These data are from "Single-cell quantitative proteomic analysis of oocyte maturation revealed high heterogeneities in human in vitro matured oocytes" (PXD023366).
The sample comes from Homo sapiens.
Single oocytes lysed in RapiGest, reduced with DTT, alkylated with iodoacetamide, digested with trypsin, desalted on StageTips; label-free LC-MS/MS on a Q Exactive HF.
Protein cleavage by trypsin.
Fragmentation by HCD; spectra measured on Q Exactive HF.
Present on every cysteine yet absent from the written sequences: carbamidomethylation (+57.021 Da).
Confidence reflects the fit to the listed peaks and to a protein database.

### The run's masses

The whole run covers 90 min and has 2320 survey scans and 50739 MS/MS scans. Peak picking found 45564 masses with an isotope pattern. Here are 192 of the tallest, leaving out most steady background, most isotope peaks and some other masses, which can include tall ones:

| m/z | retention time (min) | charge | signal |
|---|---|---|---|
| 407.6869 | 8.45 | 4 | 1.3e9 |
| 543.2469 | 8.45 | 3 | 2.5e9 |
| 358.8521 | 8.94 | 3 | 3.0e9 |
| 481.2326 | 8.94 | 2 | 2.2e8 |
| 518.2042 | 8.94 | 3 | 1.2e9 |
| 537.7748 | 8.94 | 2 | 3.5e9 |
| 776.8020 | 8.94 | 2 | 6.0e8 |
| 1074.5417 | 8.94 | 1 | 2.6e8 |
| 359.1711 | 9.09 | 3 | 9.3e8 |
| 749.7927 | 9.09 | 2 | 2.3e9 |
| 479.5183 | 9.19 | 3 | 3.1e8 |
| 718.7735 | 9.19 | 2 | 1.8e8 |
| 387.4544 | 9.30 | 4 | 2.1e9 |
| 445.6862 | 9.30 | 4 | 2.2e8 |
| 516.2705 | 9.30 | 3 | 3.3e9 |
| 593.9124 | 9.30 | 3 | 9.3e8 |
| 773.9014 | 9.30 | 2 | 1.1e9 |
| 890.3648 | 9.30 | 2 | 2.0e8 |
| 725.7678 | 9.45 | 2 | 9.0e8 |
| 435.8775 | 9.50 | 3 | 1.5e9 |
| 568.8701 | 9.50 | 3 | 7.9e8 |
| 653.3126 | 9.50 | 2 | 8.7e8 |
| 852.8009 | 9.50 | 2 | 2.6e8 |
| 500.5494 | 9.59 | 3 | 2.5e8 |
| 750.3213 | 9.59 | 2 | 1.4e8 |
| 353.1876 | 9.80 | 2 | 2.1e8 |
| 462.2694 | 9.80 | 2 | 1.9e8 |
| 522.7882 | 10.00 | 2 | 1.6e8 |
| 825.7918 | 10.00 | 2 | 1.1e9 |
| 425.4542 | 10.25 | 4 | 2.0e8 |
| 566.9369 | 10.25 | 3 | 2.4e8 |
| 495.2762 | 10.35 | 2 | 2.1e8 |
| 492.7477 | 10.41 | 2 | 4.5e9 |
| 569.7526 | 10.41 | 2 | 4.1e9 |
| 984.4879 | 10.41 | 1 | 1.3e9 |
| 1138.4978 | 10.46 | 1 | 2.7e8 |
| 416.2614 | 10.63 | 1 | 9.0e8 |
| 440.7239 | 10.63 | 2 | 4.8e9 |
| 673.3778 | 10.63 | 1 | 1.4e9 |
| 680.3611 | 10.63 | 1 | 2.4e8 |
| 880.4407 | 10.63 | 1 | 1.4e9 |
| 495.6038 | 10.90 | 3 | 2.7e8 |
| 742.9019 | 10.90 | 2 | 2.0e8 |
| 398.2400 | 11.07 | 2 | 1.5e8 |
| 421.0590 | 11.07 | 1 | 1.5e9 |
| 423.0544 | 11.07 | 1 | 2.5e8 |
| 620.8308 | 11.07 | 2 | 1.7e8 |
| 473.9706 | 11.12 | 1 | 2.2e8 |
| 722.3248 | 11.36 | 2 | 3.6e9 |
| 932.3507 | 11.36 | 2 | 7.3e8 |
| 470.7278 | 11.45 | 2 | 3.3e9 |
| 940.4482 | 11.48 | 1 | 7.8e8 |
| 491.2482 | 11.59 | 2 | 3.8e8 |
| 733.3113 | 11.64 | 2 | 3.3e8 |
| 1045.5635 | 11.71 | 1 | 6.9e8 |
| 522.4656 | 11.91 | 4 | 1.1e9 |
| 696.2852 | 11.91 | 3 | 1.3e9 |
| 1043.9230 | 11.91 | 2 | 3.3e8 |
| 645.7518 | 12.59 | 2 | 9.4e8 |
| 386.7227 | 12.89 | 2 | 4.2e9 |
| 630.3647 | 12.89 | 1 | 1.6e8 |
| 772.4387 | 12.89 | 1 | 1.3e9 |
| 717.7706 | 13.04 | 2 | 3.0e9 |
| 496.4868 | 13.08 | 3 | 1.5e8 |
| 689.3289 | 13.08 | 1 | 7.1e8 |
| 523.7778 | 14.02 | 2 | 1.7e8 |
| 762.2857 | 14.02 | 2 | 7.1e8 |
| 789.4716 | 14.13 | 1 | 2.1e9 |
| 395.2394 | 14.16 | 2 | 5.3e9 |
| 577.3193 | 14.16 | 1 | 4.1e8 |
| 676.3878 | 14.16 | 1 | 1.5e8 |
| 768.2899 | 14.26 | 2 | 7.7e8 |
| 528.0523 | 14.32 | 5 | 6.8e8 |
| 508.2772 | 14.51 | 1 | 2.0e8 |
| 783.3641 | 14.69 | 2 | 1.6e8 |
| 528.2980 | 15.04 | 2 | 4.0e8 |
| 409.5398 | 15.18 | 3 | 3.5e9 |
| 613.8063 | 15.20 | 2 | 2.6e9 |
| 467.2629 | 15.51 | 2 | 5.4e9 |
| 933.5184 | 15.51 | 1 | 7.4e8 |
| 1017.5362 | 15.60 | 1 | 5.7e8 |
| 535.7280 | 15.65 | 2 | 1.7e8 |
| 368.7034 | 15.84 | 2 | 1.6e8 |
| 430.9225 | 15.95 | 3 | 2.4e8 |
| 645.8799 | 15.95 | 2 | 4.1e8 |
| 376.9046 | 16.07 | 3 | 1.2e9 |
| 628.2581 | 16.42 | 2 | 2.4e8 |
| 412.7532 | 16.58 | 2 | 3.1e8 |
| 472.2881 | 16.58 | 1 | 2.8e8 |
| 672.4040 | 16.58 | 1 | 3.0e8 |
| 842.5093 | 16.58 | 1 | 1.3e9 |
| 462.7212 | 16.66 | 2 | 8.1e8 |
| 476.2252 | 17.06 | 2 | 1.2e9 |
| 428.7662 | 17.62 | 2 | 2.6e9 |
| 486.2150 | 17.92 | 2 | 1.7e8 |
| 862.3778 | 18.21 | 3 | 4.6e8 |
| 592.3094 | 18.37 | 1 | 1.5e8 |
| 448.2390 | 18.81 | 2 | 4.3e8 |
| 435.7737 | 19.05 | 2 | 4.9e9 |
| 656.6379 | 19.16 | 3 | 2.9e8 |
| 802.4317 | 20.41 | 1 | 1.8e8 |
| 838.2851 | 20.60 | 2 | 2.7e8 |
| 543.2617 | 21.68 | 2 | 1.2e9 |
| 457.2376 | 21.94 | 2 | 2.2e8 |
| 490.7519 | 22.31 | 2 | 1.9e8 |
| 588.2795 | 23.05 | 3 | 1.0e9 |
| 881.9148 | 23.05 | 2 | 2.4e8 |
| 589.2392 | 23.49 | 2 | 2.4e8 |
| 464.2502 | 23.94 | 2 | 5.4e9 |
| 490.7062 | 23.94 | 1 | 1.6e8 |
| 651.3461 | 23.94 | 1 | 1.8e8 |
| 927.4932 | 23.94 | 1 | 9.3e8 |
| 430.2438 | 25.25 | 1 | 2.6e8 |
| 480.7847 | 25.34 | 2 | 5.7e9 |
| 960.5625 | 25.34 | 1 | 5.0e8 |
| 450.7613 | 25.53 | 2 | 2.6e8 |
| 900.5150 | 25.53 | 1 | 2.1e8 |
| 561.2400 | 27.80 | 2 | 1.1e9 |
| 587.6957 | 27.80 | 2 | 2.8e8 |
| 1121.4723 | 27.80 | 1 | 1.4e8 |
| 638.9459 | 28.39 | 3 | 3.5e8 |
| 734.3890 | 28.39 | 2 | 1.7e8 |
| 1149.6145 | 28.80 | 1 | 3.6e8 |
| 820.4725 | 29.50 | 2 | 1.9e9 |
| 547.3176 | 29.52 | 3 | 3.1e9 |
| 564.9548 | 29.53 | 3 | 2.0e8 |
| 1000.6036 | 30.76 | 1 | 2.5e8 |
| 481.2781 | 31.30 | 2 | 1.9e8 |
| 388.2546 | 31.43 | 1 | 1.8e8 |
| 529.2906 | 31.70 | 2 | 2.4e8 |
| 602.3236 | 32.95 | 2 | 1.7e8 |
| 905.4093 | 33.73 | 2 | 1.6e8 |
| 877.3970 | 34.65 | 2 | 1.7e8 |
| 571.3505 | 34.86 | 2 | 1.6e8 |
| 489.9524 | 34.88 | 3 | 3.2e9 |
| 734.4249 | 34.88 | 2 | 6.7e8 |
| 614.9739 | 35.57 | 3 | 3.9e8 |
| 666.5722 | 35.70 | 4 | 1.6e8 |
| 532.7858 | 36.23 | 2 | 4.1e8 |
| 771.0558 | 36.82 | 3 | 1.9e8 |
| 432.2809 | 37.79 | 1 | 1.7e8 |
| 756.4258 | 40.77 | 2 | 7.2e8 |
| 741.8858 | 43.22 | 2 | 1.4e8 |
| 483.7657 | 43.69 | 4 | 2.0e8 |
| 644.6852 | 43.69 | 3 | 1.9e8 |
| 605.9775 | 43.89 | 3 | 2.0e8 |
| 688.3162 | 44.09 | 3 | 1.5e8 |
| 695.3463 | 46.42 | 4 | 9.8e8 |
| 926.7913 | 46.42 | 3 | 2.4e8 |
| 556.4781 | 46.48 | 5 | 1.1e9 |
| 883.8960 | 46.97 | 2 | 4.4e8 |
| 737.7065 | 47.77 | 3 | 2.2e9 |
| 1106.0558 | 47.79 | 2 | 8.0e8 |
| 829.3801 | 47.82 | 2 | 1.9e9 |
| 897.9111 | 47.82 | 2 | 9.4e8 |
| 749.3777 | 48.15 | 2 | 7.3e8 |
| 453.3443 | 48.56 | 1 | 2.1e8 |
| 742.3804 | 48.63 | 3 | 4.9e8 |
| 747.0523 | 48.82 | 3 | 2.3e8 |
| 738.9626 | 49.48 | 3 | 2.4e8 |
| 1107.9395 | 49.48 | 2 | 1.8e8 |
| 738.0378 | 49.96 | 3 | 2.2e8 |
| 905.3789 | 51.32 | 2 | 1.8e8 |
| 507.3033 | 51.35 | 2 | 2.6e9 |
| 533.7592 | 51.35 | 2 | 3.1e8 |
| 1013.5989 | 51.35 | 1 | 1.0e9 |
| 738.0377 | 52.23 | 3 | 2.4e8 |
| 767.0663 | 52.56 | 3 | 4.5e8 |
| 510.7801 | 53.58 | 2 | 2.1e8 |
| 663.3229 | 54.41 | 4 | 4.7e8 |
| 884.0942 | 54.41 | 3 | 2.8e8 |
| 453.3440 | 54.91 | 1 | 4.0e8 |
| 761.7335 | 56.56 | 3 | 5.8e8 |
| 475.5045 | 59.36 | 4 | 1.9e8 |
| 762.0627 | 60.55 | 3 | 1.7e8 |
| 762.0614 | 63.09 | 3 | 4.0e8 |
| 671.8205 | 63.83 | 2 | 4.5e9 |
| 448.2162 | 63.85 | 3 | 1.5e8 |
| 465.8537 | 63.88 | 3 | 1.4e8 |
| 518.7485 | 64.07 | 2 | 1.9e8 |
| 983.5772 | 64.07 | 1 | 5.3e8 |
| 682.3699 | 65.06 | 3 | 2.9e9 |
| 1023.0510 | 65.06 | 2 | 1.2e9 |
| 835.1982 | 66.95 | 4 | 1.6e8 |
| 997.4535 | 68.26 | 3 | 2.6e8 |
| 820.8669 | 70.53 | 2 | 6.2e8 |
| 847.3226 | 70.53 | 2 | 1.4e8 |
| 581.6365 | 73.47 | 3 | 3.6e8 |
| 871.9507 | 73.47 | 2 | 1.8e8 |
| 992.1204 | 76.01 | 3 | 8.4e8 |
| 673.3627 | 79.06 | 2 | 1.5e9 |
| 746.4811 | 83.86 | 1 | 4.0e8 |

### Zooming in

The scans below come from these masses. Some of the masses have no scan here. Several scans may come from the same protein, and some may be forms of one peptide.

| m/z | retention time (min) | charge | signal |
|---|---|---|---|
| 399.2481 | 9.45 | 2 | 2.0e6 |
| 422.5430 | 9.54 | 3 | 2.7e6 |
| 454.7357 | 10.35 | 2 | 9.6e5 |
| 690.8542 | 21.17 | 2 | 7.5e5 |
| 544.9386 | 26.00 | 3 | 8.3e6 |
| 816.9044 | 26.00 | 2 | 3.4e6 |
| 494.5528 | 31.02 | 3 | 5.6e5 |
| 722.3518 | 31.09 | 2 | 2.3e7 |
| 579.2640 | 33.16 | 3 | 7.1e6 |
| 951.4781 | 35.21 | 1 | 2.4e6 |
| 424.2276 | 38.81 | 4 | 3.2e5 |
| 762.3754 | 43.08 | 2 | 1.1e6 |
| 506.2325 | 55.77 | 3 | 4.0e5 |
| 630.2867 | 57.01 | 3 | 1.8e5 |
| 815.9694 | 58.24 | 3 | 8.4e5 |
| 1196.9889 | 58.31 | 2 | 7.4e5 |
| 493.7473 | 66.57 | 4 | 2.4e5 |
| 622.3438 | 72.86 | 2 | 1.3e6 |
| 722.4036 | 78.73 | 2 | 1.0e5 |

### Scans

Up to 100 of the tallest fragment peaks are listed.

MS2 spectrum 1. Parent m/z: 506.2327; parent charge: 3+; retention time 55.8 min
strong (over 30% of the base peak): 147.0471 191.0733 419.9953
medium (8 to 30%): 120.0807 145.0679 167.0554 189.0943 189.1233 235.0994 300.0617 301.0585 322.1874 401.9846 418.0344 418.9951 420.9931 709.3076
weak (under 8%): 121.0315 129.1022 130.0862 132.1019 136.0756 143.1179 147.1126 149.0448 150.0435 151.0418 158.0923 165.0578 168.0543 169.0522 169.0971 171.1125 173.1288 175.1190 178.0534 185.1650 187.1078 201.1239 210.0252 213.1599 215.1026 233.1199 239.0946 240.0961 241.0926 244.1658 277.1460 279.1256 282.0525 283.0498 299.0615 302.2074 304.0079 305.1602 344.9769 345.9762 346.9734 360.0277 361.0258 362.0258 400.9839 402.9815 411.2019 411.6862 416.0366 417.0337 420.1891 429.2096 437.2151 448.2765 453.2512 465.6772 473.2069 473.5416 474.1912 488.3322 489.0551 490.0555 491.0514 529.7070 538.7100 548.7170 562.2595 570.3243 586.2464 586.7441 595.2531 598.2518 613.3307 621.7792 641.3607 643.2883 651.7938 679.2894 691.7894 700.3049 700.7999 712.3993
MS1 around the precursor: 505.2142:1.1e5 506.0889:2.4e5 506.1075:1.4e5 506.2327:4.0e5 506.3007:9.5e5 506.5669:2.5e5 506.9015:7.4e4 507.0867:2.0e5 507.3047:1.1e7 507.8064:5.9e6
Matched peaks: nothing assigned
Candidate peptides: no reliable match

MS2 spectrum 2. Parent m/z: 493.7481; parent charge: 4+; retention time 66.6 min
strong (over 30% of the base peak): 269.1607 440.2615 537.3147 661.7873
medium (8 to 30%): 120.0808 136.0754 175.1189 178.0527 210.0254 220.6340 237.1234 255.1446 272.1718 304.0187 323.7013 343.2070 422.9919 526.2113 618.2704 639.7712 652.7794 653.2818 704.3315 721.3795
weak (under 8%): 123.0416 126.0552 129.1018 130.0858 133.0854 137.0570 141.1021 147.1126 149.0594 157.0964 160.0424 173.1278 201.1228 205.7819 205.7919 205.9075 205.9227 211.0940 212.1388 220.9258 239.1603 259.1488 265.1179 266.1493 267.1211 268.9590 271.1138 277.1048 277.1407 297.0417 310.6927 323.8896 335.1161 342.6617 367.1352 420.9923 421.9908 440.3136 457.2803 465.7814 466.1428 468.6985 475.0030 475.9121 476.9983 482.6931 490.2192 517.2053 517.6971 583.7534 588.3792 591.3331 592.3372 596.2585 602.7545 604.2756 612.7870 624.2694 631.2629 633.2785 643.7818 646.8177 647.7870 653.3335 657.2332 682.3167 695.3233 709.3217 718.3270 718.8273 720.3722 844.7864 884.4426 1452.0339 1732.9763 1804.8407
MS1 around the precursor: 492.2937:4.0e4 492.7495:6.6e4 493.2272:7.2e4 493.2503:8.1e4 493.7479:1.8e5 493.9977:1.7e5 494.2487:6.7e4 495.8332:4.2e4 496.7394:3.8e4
Matched peaks:
175.1189: y1
272.1718: y2
343.2070: y3
440.2615: y4
220.6340: y4²⁺
537.3147: y5
269.1607: y5²⁺
592.3372: y11²⁺
631.2629: b5
468.6985: b8²⁺
526.2113: b9²⁺
633.2785: b11²⁺
661.7873: b12²⁺
718.3270: b13²⁺
255.1446: y2-NH3
517.2053: b9-H2O²⁺
517.6971: b9-NH3²⁺
624.2694: b11-H2O²⁺
652.7794: b12-H2O²⁺
653.2818: b12-NH3²⁺
709.3217: b13-H2O²⁺
266.1493: internal PPA
120.0808: imm(F)
718.8273: b13²⁺ iso1
Candidate peptides:
1) DNHLLGTFDLTGIPPAPR with a potassium ion in place of a proton (+37.956 Da) (unlocalised) (90%)

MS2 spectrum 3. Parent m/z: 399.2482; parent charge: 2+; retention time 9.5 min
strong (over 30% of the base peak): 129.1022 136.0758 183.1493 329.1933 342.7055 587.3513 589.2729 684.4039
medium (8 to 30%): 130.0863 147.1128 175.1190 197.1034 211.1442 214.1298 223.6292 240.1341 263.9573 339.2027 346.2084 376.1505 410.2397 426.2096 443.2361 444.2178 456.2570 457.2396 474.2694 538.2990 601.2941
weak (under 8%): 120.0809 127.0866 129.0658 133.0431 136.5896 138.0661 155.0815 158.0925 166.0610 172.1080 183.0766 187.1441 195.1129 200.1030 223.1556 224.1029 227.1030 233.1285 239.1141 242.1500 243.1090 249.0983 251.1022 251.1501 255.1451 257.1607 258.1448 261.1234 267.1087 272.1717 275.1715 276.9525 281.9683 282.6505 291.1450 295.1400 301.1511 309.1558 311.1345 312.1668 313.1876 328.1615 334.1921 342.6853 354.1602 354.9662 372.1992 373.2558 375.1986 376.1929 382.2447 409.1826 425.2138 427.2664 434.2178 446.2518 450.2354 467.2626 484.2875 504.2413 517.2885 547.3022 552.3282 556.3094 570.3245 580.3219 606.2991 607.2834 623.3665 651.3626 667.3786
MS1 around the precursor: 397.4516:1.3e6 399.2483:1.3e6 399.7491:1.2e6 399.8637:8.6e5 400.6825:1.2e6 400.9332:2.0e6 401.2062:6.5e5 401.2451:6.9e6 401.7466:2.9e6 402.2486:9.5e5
Matched peaks:
147.1128: y1
275.1715: y2
346.2084: y3
474.2694: y4
587.3513: y5
684.4039: y6
342.7055: y6²⁺
211.1442: b2
129.1022: y1-H2O
130.0863: y1-NH3
257.1607: y2-H2O
258.1448: y2-NH3
456.2570: y4-H2O
457.2396: y4-NH3
570.3245: y5-NH3
667.3786: y6-NH3
334.1921: y6-NH3²⁺
183.1493: a2
313.1876: internal LQA
328.1615: internal QAQ
339.2027: internal PLQ
410.2397: internal PLQA
538.2990: internal PLQAQ
Candidate peptides:
1) IPLQAQK (99%)
Looks chimeric with: GRPYDYNGPR (3+), giving y1 175.1190, b2 214.1298, y2 272.1717, y3 329.1933, y4 443.2361, b5 589.2729, y5 606.2991

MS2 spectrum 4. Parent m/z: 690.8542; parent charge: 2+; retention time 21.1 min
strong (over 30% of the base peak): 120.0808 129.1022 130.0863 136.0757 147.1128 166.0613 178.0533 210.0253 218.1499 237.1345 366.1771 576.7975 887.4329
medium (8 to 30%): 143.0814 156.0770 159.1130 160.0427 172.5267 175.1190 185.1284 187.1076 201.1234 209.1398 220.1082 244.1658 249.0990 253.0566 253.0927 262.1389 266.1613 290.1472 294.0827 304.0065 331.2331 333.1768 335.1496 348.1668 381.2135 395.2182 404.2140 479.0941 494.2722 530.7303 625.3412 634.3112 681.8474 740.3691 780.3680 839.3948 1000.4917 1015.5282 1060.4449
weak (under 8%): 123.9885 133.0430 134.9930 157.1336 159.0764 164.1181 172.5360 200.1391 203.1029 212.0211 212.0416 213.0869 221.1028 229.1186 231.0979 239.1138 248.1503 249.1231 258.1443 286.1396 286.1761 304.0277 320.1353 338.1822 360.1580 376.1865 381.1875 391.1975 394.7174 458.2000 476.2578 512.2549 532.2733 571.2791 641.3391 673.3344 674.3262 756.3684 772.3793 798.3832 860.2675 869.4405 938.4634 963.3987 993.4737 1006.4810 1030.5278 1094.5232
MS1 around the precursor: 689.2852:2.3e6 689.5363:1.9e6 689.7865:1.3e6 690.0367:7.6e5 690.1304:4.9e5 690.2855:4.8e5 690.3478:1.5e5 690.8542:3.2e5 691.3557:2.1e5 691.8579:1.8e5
Matched peaks:
147.1128: y1
218.1499: y2
381.2135: y3
512.2549: y4
625.3412: y5
740.3691: y6
887.4329: y7
1015.5282: y8
576.7975: y9²⁺
634.3112: y10²⁺
229.1186: b2
366.1771: b3
494.2722: b4
641.3391: b5
756.3684: b6
1000.4917: b8
129.1022: y1-H2O
130.0863: y1-NH3
200.1391: y2-H2O
348.1668: b3-H2O
476.2578: b4-H2O
201.1234: a2
338.1822: a3
681.8474: p-H2O²⁺
360.1580: internal DLM
376.1865: internal FDL
381.1875: internal DHK
391.1975: internal KFD
120.0808: imm(F)
136.0757: imm(Y)
Candidate peptides:
1) LDHKFDLMYAK (99%)

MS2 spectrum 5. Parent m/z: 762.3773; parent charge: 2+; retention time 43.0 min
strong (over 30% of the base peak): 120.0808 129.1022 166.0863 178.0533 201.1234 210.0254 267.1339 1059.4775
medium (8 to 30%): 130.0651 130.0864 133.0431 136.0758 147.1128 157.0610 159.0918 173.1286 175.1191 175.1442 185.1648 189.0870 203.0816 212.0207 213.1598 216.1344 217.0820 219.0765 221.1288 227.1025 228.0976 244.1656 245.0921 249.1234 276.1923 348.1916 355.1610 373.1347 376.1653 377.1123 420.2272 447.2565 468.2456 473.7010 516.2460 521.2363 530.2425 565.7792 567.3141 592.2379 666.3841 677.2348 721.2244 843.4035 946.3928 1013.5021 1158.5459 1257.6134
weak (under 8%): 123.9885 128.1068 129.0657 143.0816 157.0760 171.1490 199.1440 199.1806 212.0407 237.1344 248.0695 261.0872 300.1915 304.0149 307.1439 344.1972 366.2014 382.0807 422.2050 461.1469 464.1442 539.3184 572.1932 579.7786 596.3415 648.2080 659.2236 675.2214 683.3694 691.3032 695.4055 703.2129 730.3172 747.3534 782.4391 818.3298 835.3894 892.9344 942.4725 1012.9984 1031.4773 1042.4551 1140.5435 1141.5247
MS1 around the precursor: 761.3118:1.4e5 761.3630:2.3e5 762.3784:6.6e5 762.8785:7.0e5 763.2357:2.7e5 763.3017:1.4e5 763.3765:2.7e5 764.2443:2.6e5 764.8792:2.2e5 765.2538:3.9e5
Matched peaks:
166.0863: y1
267.1339: y2
366.2014: y3
217.0820: b2
377.1123: b3
464.1442: b4
592.2379: b5
818.3298: b7
946.3928: b8
473.7010: b8²⁺
1059.4775: b9
530.2425: b9²⁺
1158.5459: b10
579.7786: b10²⁺
1257.6134: b11
249.1234: y2-H2O
348.1916: y3-H2O
447.2565: y4-H2O
1042.4551: b9-NH3
521.2363: b9-H2O²⁺
1140.5435: b10-H2O
1141.5247: b10-NH3
189.0870: a2
1031.4773: a9
300.1915: internal VVT
355.1610: internal PEQ
376.1653: internal CSK
468.2456: internal PEQL
567.3141: internal PEQLV
666.3841: internal PEQLVV
120.0808: imm(F)
133.0431: imm(C(cam))
Candidate peptides:
1) SECSKPEQLVVTF (99%)

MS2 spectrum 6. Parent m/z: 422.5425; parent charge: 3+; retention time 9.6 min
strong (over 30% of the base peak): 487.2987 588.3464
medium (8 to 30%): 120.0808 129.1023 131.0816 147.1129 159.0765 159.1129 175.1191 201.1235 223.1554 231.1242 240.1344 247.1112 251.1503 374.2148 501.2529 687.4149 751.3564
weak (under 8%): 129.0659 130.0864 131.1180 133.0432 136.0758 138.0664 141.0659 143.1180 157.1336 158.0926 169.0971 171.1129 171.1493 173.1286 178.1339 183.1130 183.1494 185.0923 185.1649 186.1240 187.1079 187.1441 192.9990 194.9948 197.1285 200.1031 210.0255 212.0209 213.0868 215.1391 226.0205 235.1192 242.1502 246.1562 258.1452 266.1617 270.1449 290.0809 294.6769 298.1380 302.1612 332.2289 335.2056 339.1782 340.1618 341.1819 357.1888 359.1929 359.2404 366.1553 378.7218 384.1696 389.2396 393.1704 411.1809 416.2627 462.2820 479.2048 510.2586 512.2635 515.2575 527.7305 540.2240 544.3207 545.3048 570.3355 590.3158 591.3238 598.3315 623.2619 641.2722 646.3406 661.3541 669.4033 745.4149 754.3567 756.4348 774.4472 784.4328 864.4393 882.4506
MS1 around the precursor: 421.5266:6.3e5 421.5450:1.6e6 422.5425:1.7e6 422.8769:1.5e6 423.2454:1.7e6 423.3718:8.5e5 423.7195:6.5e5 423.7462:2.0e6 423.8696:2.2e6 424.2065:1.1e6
Matched peaks:
247.1112: y2
384.1696: y3
512.2635: y4
251.1503: b2
411.1809: b3
540.2240: b4
641.2722: b5
754.3567: b6
882.4506: b7
510.2586: b8²⁺
393.1704: b3-H2O
623.2619: b5-H2O
864.4393: b7-H2O
501.2529: b8-H2O²⁺
223.1554: a2
133.0432: imm(C(cam))
Candidate peptides:
1) HLCETLKHPM (99%)

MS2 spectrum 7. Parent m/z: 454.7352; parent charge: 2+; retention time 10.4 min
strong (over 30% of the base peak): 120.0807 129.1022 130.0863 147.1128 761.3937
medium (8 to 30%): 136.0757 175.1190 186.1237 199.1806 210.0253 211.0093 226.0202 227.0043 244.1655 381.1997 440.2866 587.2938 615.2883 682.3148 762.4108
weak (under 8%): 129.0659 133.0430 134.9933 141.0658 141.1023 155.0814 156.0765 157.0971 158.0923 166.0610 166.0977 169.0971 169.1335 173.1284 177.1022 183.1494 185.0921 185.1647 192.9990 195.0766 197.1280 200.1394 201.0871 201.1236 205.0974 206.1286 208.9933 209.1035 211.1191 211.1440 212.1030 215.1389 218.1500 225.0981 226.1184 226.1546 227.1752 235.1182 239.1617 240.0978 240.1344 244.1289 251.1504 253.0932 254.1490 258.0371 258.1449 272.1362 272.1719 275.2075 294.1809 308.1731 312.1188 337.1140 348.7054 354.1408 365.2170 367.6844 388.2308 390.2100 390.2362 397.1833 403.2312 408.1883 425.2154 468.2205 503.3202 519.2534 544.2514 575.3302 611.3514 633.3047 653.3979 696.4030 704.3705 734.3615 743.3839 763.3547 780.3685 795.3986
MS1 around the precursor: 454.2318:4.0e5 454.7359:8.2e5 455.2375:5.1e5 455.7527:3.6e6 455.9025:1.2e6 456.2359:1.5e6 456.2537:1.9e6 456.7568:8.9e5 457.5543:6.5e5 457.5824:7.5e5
Matched peaks:
175.1190: y1
780.3685: y6
390.2100: b3
519.2534: b4
633.3047: b5
734.3615: b6
158.0923: y1-NH3
226.1184: b2-NH3
615.2883: b5-H2O
120.0807: imm(F)
Candidate peptides:
1) KNFENTR (75%)

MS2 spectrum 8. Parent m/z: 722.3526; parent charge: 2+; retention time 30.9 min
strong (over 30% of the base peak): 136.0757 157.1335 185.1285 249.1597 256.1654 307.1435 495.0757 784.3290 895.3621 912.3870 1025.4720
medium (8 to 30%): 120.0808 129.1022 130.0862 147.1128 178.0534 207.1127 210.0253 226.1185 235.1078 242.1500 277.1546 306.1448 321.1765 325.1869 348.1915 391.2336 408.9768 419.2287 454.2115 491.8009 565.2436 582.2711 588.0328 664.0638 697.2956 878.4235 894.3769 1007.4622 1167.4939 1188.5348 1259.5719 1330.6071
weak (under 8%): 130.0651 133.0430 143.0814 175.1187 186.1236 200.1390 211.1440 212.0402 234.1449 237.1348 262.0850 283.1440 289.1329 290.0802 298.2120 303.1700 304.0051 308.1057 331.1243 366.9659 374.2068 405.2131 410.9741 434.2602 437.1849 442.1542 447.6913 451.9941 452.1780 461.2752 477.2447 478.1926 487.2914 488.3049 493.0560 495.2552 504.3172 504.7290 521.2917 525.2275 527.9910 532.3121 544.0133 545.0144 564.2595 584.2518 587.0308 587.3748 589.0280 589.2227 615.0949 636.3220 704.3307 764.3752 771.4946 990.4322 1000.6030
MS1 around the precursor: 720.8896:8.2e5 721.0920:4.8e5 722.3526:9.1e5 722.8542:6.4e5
Matched peaks:
147.1128: y1
307.1435: y2
454.2115: y3
582.2711: y4
697.2956: y5
784.3290: y6
912.3870: y7
1025.4720: y8
1188.5348: y9
1259.5719: y10
1330.6071: y11
185.1285: b2
256.1654: b3
419.2287: b4
532.3121: b5
129.1022: y1-H2O
130.0862: y1-NH3
289.1329: y2-H2O
437.1849: y3-NH3
564.2595: y4-H2O
565.2436: y4-NH3
894.3769: y7-H2O
895.3621: y7-NH3
447.6913: y7-H2O²⁺
1007.4622: y8-H2O
504.7290: y8-NH3²⁺
157.1335: a2
391.2336: a4
504.3172: a5
143.0814: internal AA
207.1127: internal AY-CO
235.1078: internal AY
242.1500: internal LQ
249.1597: internal YL-CO
277.1546: internal YL
306.1448: internal AAY
308.1057: internal FC
331.1243: internal QSD
348.1915: internal AYL
405.2131: internal YLQ
478.1926: internal SDQF
120.0808: imm(F)
133.0430: imm(C(cam))
136.0757: imm(Y)
Candidate peptides:
1) IAAYLQSDQFCK (99%)

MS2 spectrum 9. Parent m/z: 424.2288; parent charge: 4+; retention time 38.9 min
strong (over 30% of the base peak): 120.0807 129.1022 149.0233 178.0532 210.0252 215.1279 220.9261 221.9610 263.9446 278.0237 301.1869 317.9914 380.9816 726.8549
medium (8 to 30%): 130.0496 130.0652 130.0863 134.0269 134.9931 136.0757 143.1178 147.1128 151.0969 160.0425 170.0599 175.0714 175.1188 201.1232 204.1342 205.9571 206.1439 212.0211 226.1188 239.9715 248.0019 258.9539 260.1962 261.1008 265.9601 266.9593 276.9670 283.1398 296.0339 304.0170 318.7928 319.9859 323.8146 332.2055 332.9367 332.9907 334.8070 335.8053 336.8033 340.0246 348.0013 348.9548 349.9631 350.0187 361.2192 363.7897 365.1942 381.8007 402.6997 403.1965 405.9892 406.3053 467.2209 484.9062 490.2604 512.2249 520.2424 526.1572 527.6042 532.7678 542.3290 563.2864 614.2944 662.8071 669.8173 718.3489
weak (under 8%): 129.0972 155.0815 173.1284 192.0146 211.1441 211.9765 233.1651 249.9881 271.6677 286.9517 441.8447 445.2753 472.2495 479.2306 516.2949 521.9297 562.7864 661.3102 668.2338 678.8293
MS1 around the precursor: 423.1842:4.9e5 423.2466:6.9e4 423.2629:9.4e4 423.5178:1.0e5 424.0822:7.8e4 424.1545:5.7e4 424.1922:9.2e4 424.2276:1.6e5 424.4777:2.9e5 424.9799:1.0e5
Matched peaks:
147.1128: y1
260.1962: y2
445.2753: y4
542.3290: y5
271.6677: y5²⁺
532.7678: y9²⁺
614.2944: y10²⁺
726.8549: y12²⁺
527.6042: y13³⁺
520.2424: b8²⁺
129.1022: y1-H2O
130.0863: y1-NH3
402.6997: y7-H2O²⁺
403.1965: y7-NH3²⁺
467.2209: y8-H2O²⁺
669.8173: y11-NH3²⁺
718.3489: y12-NH3²⁺
136.0757: imm(Y)
Candidate peptides:
1) LKPQYLEELPGQLK plus a potassium ion in place of a proton (+37.956 Da), site not determined (90%)

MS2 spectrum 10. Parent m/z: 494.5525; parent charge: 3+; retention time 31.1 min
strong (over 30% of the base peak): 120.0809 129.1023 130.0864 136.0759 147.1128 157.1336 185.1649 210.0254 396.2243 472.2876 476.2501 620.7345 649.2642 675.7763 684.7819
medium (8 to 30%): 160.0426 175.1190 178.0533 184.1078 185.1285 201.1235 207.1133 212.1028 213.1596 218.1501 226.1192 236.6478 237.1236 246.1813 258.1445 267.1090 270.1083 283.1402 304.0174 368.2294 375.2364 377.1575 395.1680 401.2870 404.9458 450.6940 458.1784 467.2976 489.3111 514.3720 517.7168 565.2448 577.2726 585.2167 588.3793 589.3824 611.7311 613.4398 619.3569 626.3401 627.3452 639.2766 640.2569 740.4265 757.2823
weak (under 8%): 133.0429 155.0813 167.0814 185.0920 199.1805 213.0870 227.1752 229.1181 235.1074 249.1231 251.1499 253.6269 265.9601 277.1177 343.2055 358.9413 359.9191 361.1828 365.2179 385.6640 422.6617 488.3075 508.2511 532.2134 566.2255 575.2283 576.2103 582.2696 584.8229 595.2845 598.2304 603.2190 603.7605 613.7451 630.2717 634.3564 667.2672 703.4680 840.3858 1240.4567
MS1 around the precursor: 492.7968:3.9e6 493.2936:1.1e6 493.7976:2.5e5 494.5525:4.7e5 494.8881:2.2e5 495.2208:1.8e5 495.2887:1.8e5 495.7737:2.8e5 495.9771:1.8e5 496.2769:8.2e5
Relative to scan 8, this peptide measures about 37.95 Da heavier. Recurring here: scan 8's b2, y1 and y4.
Matched peaks:
147.1128: y1
582.2696: y4
532.2134: y8²⁺
613.7451: y9²⁺
649.2642: y10²⁺
684.7819: y11²⁺
185.1285: b2
129.1023: y1-H2O
130.0864: y1-NH3
565.2448: y4-NH3
640.2569: y10-H2O²⁺
675.7763: y11-H2O²⁺
157.1336: a2
476.2501: internal AYLQ
120.0809: imm(F)
133.0429: imm(C(cam))
136.0759: imm(Y)
Candidate peptides:
1) IAAYLQSDQFCK with a calcium ion in place of two protons (+37.947 Da) (unlocalised) (90%)

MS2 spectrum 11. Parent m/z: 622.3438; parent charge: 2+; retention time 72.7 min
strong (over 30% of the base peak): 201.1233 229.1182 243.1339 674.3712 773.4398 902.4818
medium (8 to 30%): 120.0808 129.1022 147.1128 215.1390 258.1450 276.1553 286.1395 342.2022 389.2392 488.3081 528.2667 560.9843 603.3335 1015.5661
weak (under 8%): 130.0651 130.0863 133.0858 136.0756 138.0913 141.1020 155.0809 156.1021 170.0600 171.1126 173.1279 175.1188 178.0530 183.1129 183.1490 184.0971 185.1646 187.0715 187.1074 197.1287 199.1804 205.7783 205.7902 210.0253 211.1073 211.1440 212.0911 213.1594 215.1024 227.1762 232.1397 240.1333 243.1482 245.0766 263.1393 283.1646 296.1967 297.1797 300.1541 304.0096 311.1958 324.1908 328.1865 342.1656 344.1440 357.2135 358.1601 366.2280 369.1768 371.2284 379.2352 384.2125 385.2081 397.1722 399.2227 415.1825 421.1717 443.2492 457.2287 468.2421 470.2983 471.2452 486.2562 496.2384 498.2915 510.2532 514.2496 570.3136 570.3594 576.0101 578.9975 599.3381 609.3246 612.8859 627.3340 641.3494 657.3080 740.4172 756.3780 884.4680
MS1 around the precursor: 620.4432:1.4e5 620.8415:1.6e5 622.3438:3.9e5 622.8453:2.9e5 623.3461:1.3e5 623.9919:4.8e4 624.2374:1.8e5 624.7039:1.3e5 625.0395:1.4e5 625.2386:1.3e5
Matched peaks:
147.1128: y1
276.1553: y2
389.2392: y3
488.3081: y4
603.3335: y5
674.3712: y6
773.4398: y7
902.4818: y8
1015.5661: y9
229.1182: b2
342.2022: b3
471.2452: b4
570.3136: b5
641.3494: b6
756.3780: b7
129.1022: y1-H2O
130.0863: y1-NH3
258.1450: y2-H2O
371.2284: y3-H2O
470.2983: y4-H2O
884.4680: y8-H2O
211.1073: b2-H2O
324.1908: b3-H2O
201.1233: a2
443.2492: a4
171.1126: internal VA
185.1646: internal VL-CO
187.0715: internal AD
187.1074: internal DV-CO
199.1804: internal LL-CO
213.1594: internal VL
215.1024: internal DV
215.1390: internal LE-CO
227.1762: internal LL
243.1339: internal LE
286.1395: internal VAD
300.1541: internal EVA
328.1865: internal DVL
385.2081: internal VADV
399.2227: internal ADVL
415.1825: internal EVAD
457.2287: internal DVLE
Candidate peptides:
1) DLLEVADVLEK (99%)

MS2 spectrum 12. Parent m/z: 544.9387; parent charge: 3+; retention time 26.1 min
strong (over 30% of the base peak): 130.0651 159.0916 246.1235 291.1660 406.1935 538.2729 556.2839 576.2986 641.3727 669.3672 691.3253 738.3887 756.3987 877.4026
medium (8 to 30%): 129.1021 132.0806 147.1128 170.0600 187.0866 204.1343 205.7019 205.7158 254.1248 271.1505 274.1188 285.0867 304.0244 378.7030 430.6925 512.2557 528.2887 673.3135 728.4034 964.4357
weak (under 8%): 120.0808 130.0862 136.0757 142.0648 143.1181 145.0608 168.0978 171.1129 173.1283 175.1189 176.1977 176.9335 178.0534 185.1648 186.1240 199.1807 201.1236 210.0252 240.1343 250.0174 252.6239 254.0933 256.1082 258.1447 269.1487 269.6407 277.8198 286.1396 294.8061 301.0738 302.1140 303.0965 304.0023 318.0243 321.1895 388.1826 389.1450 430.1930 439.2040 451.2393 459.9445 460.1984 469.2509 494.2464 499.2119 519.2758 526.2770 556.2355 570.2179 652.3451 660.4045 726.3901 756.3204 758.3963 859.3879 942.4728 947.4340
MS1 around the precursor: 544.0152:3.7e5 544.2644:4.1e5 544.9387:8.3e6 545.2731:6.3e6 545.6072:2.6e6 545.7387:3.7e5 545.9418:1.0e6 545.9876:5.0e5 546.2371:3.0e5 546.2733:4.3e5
Matched peaks:
147.1128: y1
204.1343: y2
291.1660: y3
406.1935: y4
519.2758: y5
576.2986: y6
691.3253: y7
877.4026: y8
439.2040: y8²⁺
964.4357: y9
271.1505: b2
469.2509: b4
556.2839: b5
669.3672: b6
756.3987: b7
378.7030: b7²⁺
942.4728: b8
129.1021: y1-H2O
130.0862: y1-NH3
186.1240: y2-H2O
388.1826: y4-H2O
673.3135: y7-H2O
859.3879: y8-H2O
430.6925: y8-NH3²⁺
254.1248: b2-NH3
451.2393: b4-H2O
538.2729: b5-H2O
269.6407: b5-H2O²⁺
652.3451: b6-NH3
738.3887: b7-H2O
528.2887: a5
641.3727: a6
728.4034: a7
143.1181: internal GL-CO
145.0608: internal SG
171.1129: internal GL
173.1283: internal SI-CO
201.1236: internal SI
246.1235: internal SW-CO
256.1082: internal SW-H2O
274.1188: internal SW
286.1396: internal PTS
302.1140: internal WD
389.1450: internal SWD
159.0916: imm(W)
Candidate peptides:
1) NRPTSISWDGLDSGK (99%)

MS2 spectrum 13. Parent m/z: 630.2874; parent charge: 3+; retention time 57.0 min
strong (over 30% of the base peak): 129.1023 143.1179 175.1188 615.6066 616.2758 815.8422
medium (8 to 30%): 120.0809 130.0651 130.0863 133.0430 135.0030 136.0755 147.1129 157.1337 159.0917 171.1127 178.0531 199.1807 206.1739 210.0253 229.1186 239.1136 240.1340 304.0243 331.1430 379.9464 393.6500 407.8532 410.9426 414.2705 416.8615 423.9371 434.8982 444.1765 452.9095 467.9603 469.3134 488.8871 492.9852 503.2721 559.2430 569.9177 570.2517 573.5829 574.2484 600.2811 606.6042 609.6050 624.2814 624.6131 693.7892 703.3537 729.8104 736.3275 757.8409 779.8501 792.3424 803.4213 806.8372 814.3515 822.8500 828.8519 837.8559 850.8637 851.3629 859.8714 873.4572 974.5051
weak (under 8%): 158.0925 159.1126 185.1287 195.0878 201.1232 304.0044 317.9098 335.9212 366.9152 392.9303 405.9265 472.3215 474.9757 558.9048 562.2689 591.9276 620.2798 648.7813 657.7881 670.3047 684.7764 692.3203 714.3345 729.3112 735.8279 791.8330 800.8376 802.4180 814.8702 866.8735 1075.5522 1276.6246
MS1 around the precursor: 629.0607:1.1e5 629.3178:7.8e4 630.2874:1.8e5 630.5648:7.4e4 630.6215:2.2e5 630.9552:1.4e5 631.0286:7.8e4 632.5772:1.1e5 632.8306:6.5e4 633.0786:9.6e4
Matched peaks: nothing assigned
Candidate peptides: none found

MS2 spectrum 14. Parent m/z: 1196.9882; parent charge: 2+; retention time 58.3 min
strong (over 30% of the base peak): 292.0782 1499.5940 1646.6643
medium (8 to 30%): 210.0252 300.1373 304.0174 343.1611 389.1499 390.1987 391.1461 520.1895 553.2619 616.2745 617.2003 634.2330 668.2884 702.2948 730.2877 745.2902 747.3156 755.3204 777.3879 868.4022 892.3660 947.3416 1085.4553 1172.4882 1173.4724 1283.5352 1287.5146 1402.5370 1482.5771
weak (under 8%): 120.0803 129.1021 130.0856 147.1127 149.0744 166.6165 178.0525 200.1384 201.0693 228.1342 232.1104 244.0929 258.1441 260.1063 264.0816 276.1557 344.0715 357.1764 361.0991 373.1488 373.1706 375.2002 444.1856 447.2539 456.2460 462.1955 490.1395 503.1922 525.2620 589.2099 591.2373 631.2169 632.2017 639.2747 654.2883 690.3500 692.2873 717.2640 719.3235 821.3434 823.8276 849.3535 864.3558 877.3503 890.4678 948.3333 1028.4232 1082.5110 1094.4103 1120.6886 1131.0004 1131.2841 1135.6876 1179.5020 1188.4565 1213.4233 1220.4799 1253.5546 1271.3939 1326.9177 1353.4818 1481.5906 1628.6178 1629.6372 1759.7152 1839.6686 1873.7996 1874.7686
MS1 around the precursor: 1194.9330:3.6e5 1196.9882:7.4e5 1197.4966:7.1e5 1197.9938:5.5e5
Matched peaks:
147.1127: y1
276.1557: y2
390.1987: y3
553.2619: y4
668.2884: y5
755.3204: y6
868.4022: y7
1085.4553: y9
1172.4882: y10
1287.5146: y11
1402.5370: y12
1499.5940: y13
1646.6643: y14
823.8276: y14²⁺
1873.7996: y16
292.0782: b2
391.1461: b3
520.1895: b4
634.2330: b5
747.3156: b6
129.1021: y1-H2O
130.0856: y1-NH3
258.1441: y2-H2O
373.1706: y3-NH3
1481.5906: y13-H2O
1482.5771: y13-NH3
1629.6372: y14-NH3
617.2003: b5-NH3
730.2877: b6-NH3
877.3503: b7-NH3
264.0816: a2
719.3235: a6
200.1384: internal NI-CO
228.1342: internal NI
232.1104: internal CV-CO
244.0929: internal EN
260.1063: internal CV
343.1611: internal VEN
357.1764: internal ENI
375.2002: internal NIF
389.1499: internal CVE
456.2460: internal VENI
503.1922: internal CVEN
632.2017: internal PDDSGC
120.0803: imm(F)
Candidate peptides:
1) MCVENIFPDDSGCISDYNEK (99%)

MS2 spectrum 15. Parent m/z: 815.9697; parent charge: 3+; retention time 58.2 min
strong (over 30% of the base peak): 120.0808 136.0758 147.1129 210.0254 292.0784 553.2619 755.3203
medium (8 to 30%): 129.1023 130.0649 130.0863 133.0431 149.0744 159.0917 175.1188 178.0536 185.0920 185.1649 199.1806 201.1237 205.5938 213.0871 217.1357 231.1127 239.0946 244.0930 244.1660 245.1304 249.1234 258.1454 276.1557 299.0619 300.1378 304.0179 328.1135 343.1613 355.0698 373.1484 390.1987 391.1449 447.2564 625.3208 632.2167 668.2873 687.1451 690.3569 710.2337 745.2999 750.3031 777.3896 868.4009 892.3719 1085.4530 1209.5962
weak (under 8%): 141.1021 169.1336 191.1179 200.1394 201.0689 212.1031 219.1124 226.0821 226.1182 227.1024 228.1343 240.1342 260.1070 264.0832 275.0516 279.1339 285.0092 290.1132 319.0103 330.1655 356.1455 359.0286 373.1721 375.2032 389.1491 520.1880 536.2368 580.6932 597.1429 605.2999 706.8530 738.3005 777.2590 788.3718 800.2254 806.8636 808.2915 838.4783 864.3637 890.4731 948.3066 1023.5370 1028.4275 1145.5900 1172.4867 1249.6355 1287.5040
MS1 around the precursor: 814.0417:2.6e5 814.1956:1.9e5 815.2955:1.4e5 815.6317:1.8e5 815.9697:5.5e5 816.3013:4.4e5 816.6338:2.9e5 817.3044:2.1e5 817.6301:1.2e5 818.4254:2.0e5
Against scan 14, the neutral mass is about 52.93 Da heavier. Shared peaks include scan 14's y3, y4, y5, y6, y7, y9, y10 and y11. Shifted by that mass: that scan's b5 to 687.1451, b6 to 800.2254.
Matched peaks:
147.1129: y1
276.1557: y2
390.1987: y3
553.2619: y4
668.2873: y5
755.3203: y6
868.4009: y7
1028.4275: y8
1085.4530: y9
1172.4867: y10
1287.5040: y11
750.3031: y13²⁺
292.0784: b2
391.1449: b3
687.1451: b5
800.2254: b6
129.1023: y1-H2O
130.0863: y1-NH3
258.1454: y2-H2O
373.1721: y3-NH3
536.2368: y4-NH3
738.3005: y6-NH3
264.0832: a2
185.0920: internal PD-CO
200.1394: internal NI-CO
201.1237: internal IS
213.0871: internal PD
226.0821: internal NE-H2O
228.1343: internal NI
244.0930: internal NE
245.1304: internal FP
260.1070: internal CV
328.1135: internal PDD
375.2032: internal NIF
120.0808: imm(F)
133.0431: imm(C(cam))
136.0758: imm(Y)
Candidate peptides:
1) MCVENIFPDDSGCISDYNEK and an iron(III) ion in place of three protons (+52.911 Da), position not fixed by the fragments (90%)

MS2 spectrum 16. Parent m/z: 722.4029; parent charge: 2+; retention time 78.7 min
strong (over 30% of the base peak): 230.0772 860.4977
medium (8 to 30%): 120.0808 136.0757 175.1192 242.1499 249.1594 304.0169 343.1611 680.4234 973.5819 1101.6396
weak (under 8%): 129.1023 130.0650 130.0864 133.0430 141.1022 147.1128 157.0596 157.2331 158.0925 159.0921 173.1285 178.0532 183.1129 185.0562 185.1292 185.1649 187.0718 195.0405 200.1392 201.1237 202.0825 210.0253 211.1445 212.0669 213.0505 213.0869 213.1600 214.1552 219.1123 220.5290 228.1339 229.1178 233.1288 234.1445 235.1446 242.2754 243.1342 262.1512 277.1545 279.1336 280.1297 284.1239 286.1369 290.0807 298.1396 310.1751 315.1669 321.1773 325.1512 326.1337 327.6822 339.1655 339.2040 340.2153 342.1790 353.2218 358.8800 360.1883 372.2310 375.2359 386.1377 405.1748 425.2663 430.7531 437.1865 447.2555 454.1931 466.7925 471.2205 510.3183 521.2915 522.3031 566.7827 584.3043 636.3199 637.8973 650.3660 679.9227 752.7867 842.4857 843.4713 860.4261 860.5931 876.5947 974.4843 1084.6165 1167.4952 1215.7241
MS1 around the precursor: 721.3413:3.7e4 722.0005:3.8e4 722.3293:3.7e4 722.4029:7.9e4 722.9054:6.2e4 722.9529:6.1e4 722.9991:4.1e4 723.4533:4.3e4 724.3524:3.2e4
Matched peaks:
175.1192: y1
262.1512: y2
375.2359: y3
522.3031: y4
650.3660: y5
860.4977: y7
430.7531: y7²⁺
973.5819: y8
1101.6396: y9
230.0772: b2
343.1611: b3
471.2205: b4
584.3043: b5
158.0925: y1-NH3
842.4857: y7-H2O
843.4713: y7-NH3
1084.6165: y9-NH3
212.0669: b2-H2O
213.0505: b2-NH3
325.1512: b3-H2O
326.1337: b3-NH3
454.1931: b4-NH3
202.0825: a2
315.1669: a3
173.1285: internal LS-CO
183.1129: internal LS-H2O
200.1392: internal NL-CO
201.1237: internal LS
211.1445: internal LP
214.1552: internal LQ-CO
228.1339: internal NL
242.1499: internal LQ
339.2040: internal QLP
120.0808: imm(F)
Candidate peptides:
1) DNLQLPLQFLSR (99%)

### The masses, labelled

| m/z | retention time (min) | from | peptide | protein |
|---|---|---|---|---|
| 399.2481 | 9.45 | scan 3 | IPLQAQK | AURKA |
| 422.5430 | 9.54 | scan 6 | HLCETLKHPM | NLRP9 |
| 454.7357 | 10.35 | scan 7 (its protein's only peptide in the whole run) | KNFENTR (uncertain) | MYO3A, if the peptide is right (rests on one peptide) |
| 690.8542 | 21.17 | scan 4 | LDHKFDLMYAK | TUBA1C (or a close relative) |
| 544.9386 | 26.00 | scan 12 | NRPTSISWDGLDSGK | PEBP1 |
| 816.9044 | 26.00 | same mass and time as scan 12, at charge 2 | NRPTSISWDGLDSGK | PEBP1 |
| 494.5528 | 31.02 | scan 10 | IAAYLQSDQFCK, carrying a calcium ion in place of two protons (+37.947 Da) at an undetermined site | GSTM3 |
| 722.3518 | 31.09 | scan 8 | IAAYLQSDQFCK | GSTM3 |
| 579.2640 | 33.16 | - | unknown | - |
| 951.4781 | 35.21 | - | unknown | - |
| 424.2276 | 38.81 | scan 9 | LKPQYLEELPGQLK with a potassium ion in place of a proton (+37.956 Da); the site is not settled | GSTM3 |
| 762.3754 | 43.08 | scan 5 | SECSKPEQLVVTF | SLC25A3 |
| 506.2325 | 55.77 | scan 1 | unknown | - |
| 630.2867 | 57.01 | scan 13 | unknown | - |
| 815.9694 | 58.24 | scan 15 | MCVENIFPDDSGCISDYNEK and an iron(III) ion in place of three protons (+52.911 Da), position not fixed by the fragments | NLRP9 |
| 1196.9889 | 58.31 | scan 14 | MCVENIFPDDSGCISDYNEK | NLRP9 |
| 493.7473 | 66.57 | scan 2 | DNHLLGTFDLTGIPPAPR and a potassium ion in place of a proton (+37.956 Da), position not fixed by the fragments | HSPA5 |
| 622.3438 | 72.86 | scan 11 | DLLEVADVLEK | GRPEL1 |
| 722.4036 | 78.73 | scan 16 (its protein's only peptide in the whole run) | DNLQLPLQFLSR | NPC1 (rests on one peptide) |

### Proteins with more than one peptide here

- Scans 6, 14 and 15: 2 peptides of NACHT, LRR and PYD domains-containing protein 9 (NLRP9, Q7RTR0). These scans cover residues 596-615 and 704-713 of its 991 residues.
- Scans 8, 9 and 10: 2 peptides of Glutathione S-transferase Mu 3 (GSTM3, P21266). These scans cover residues 127-140 and 198-209 of its 225 residues.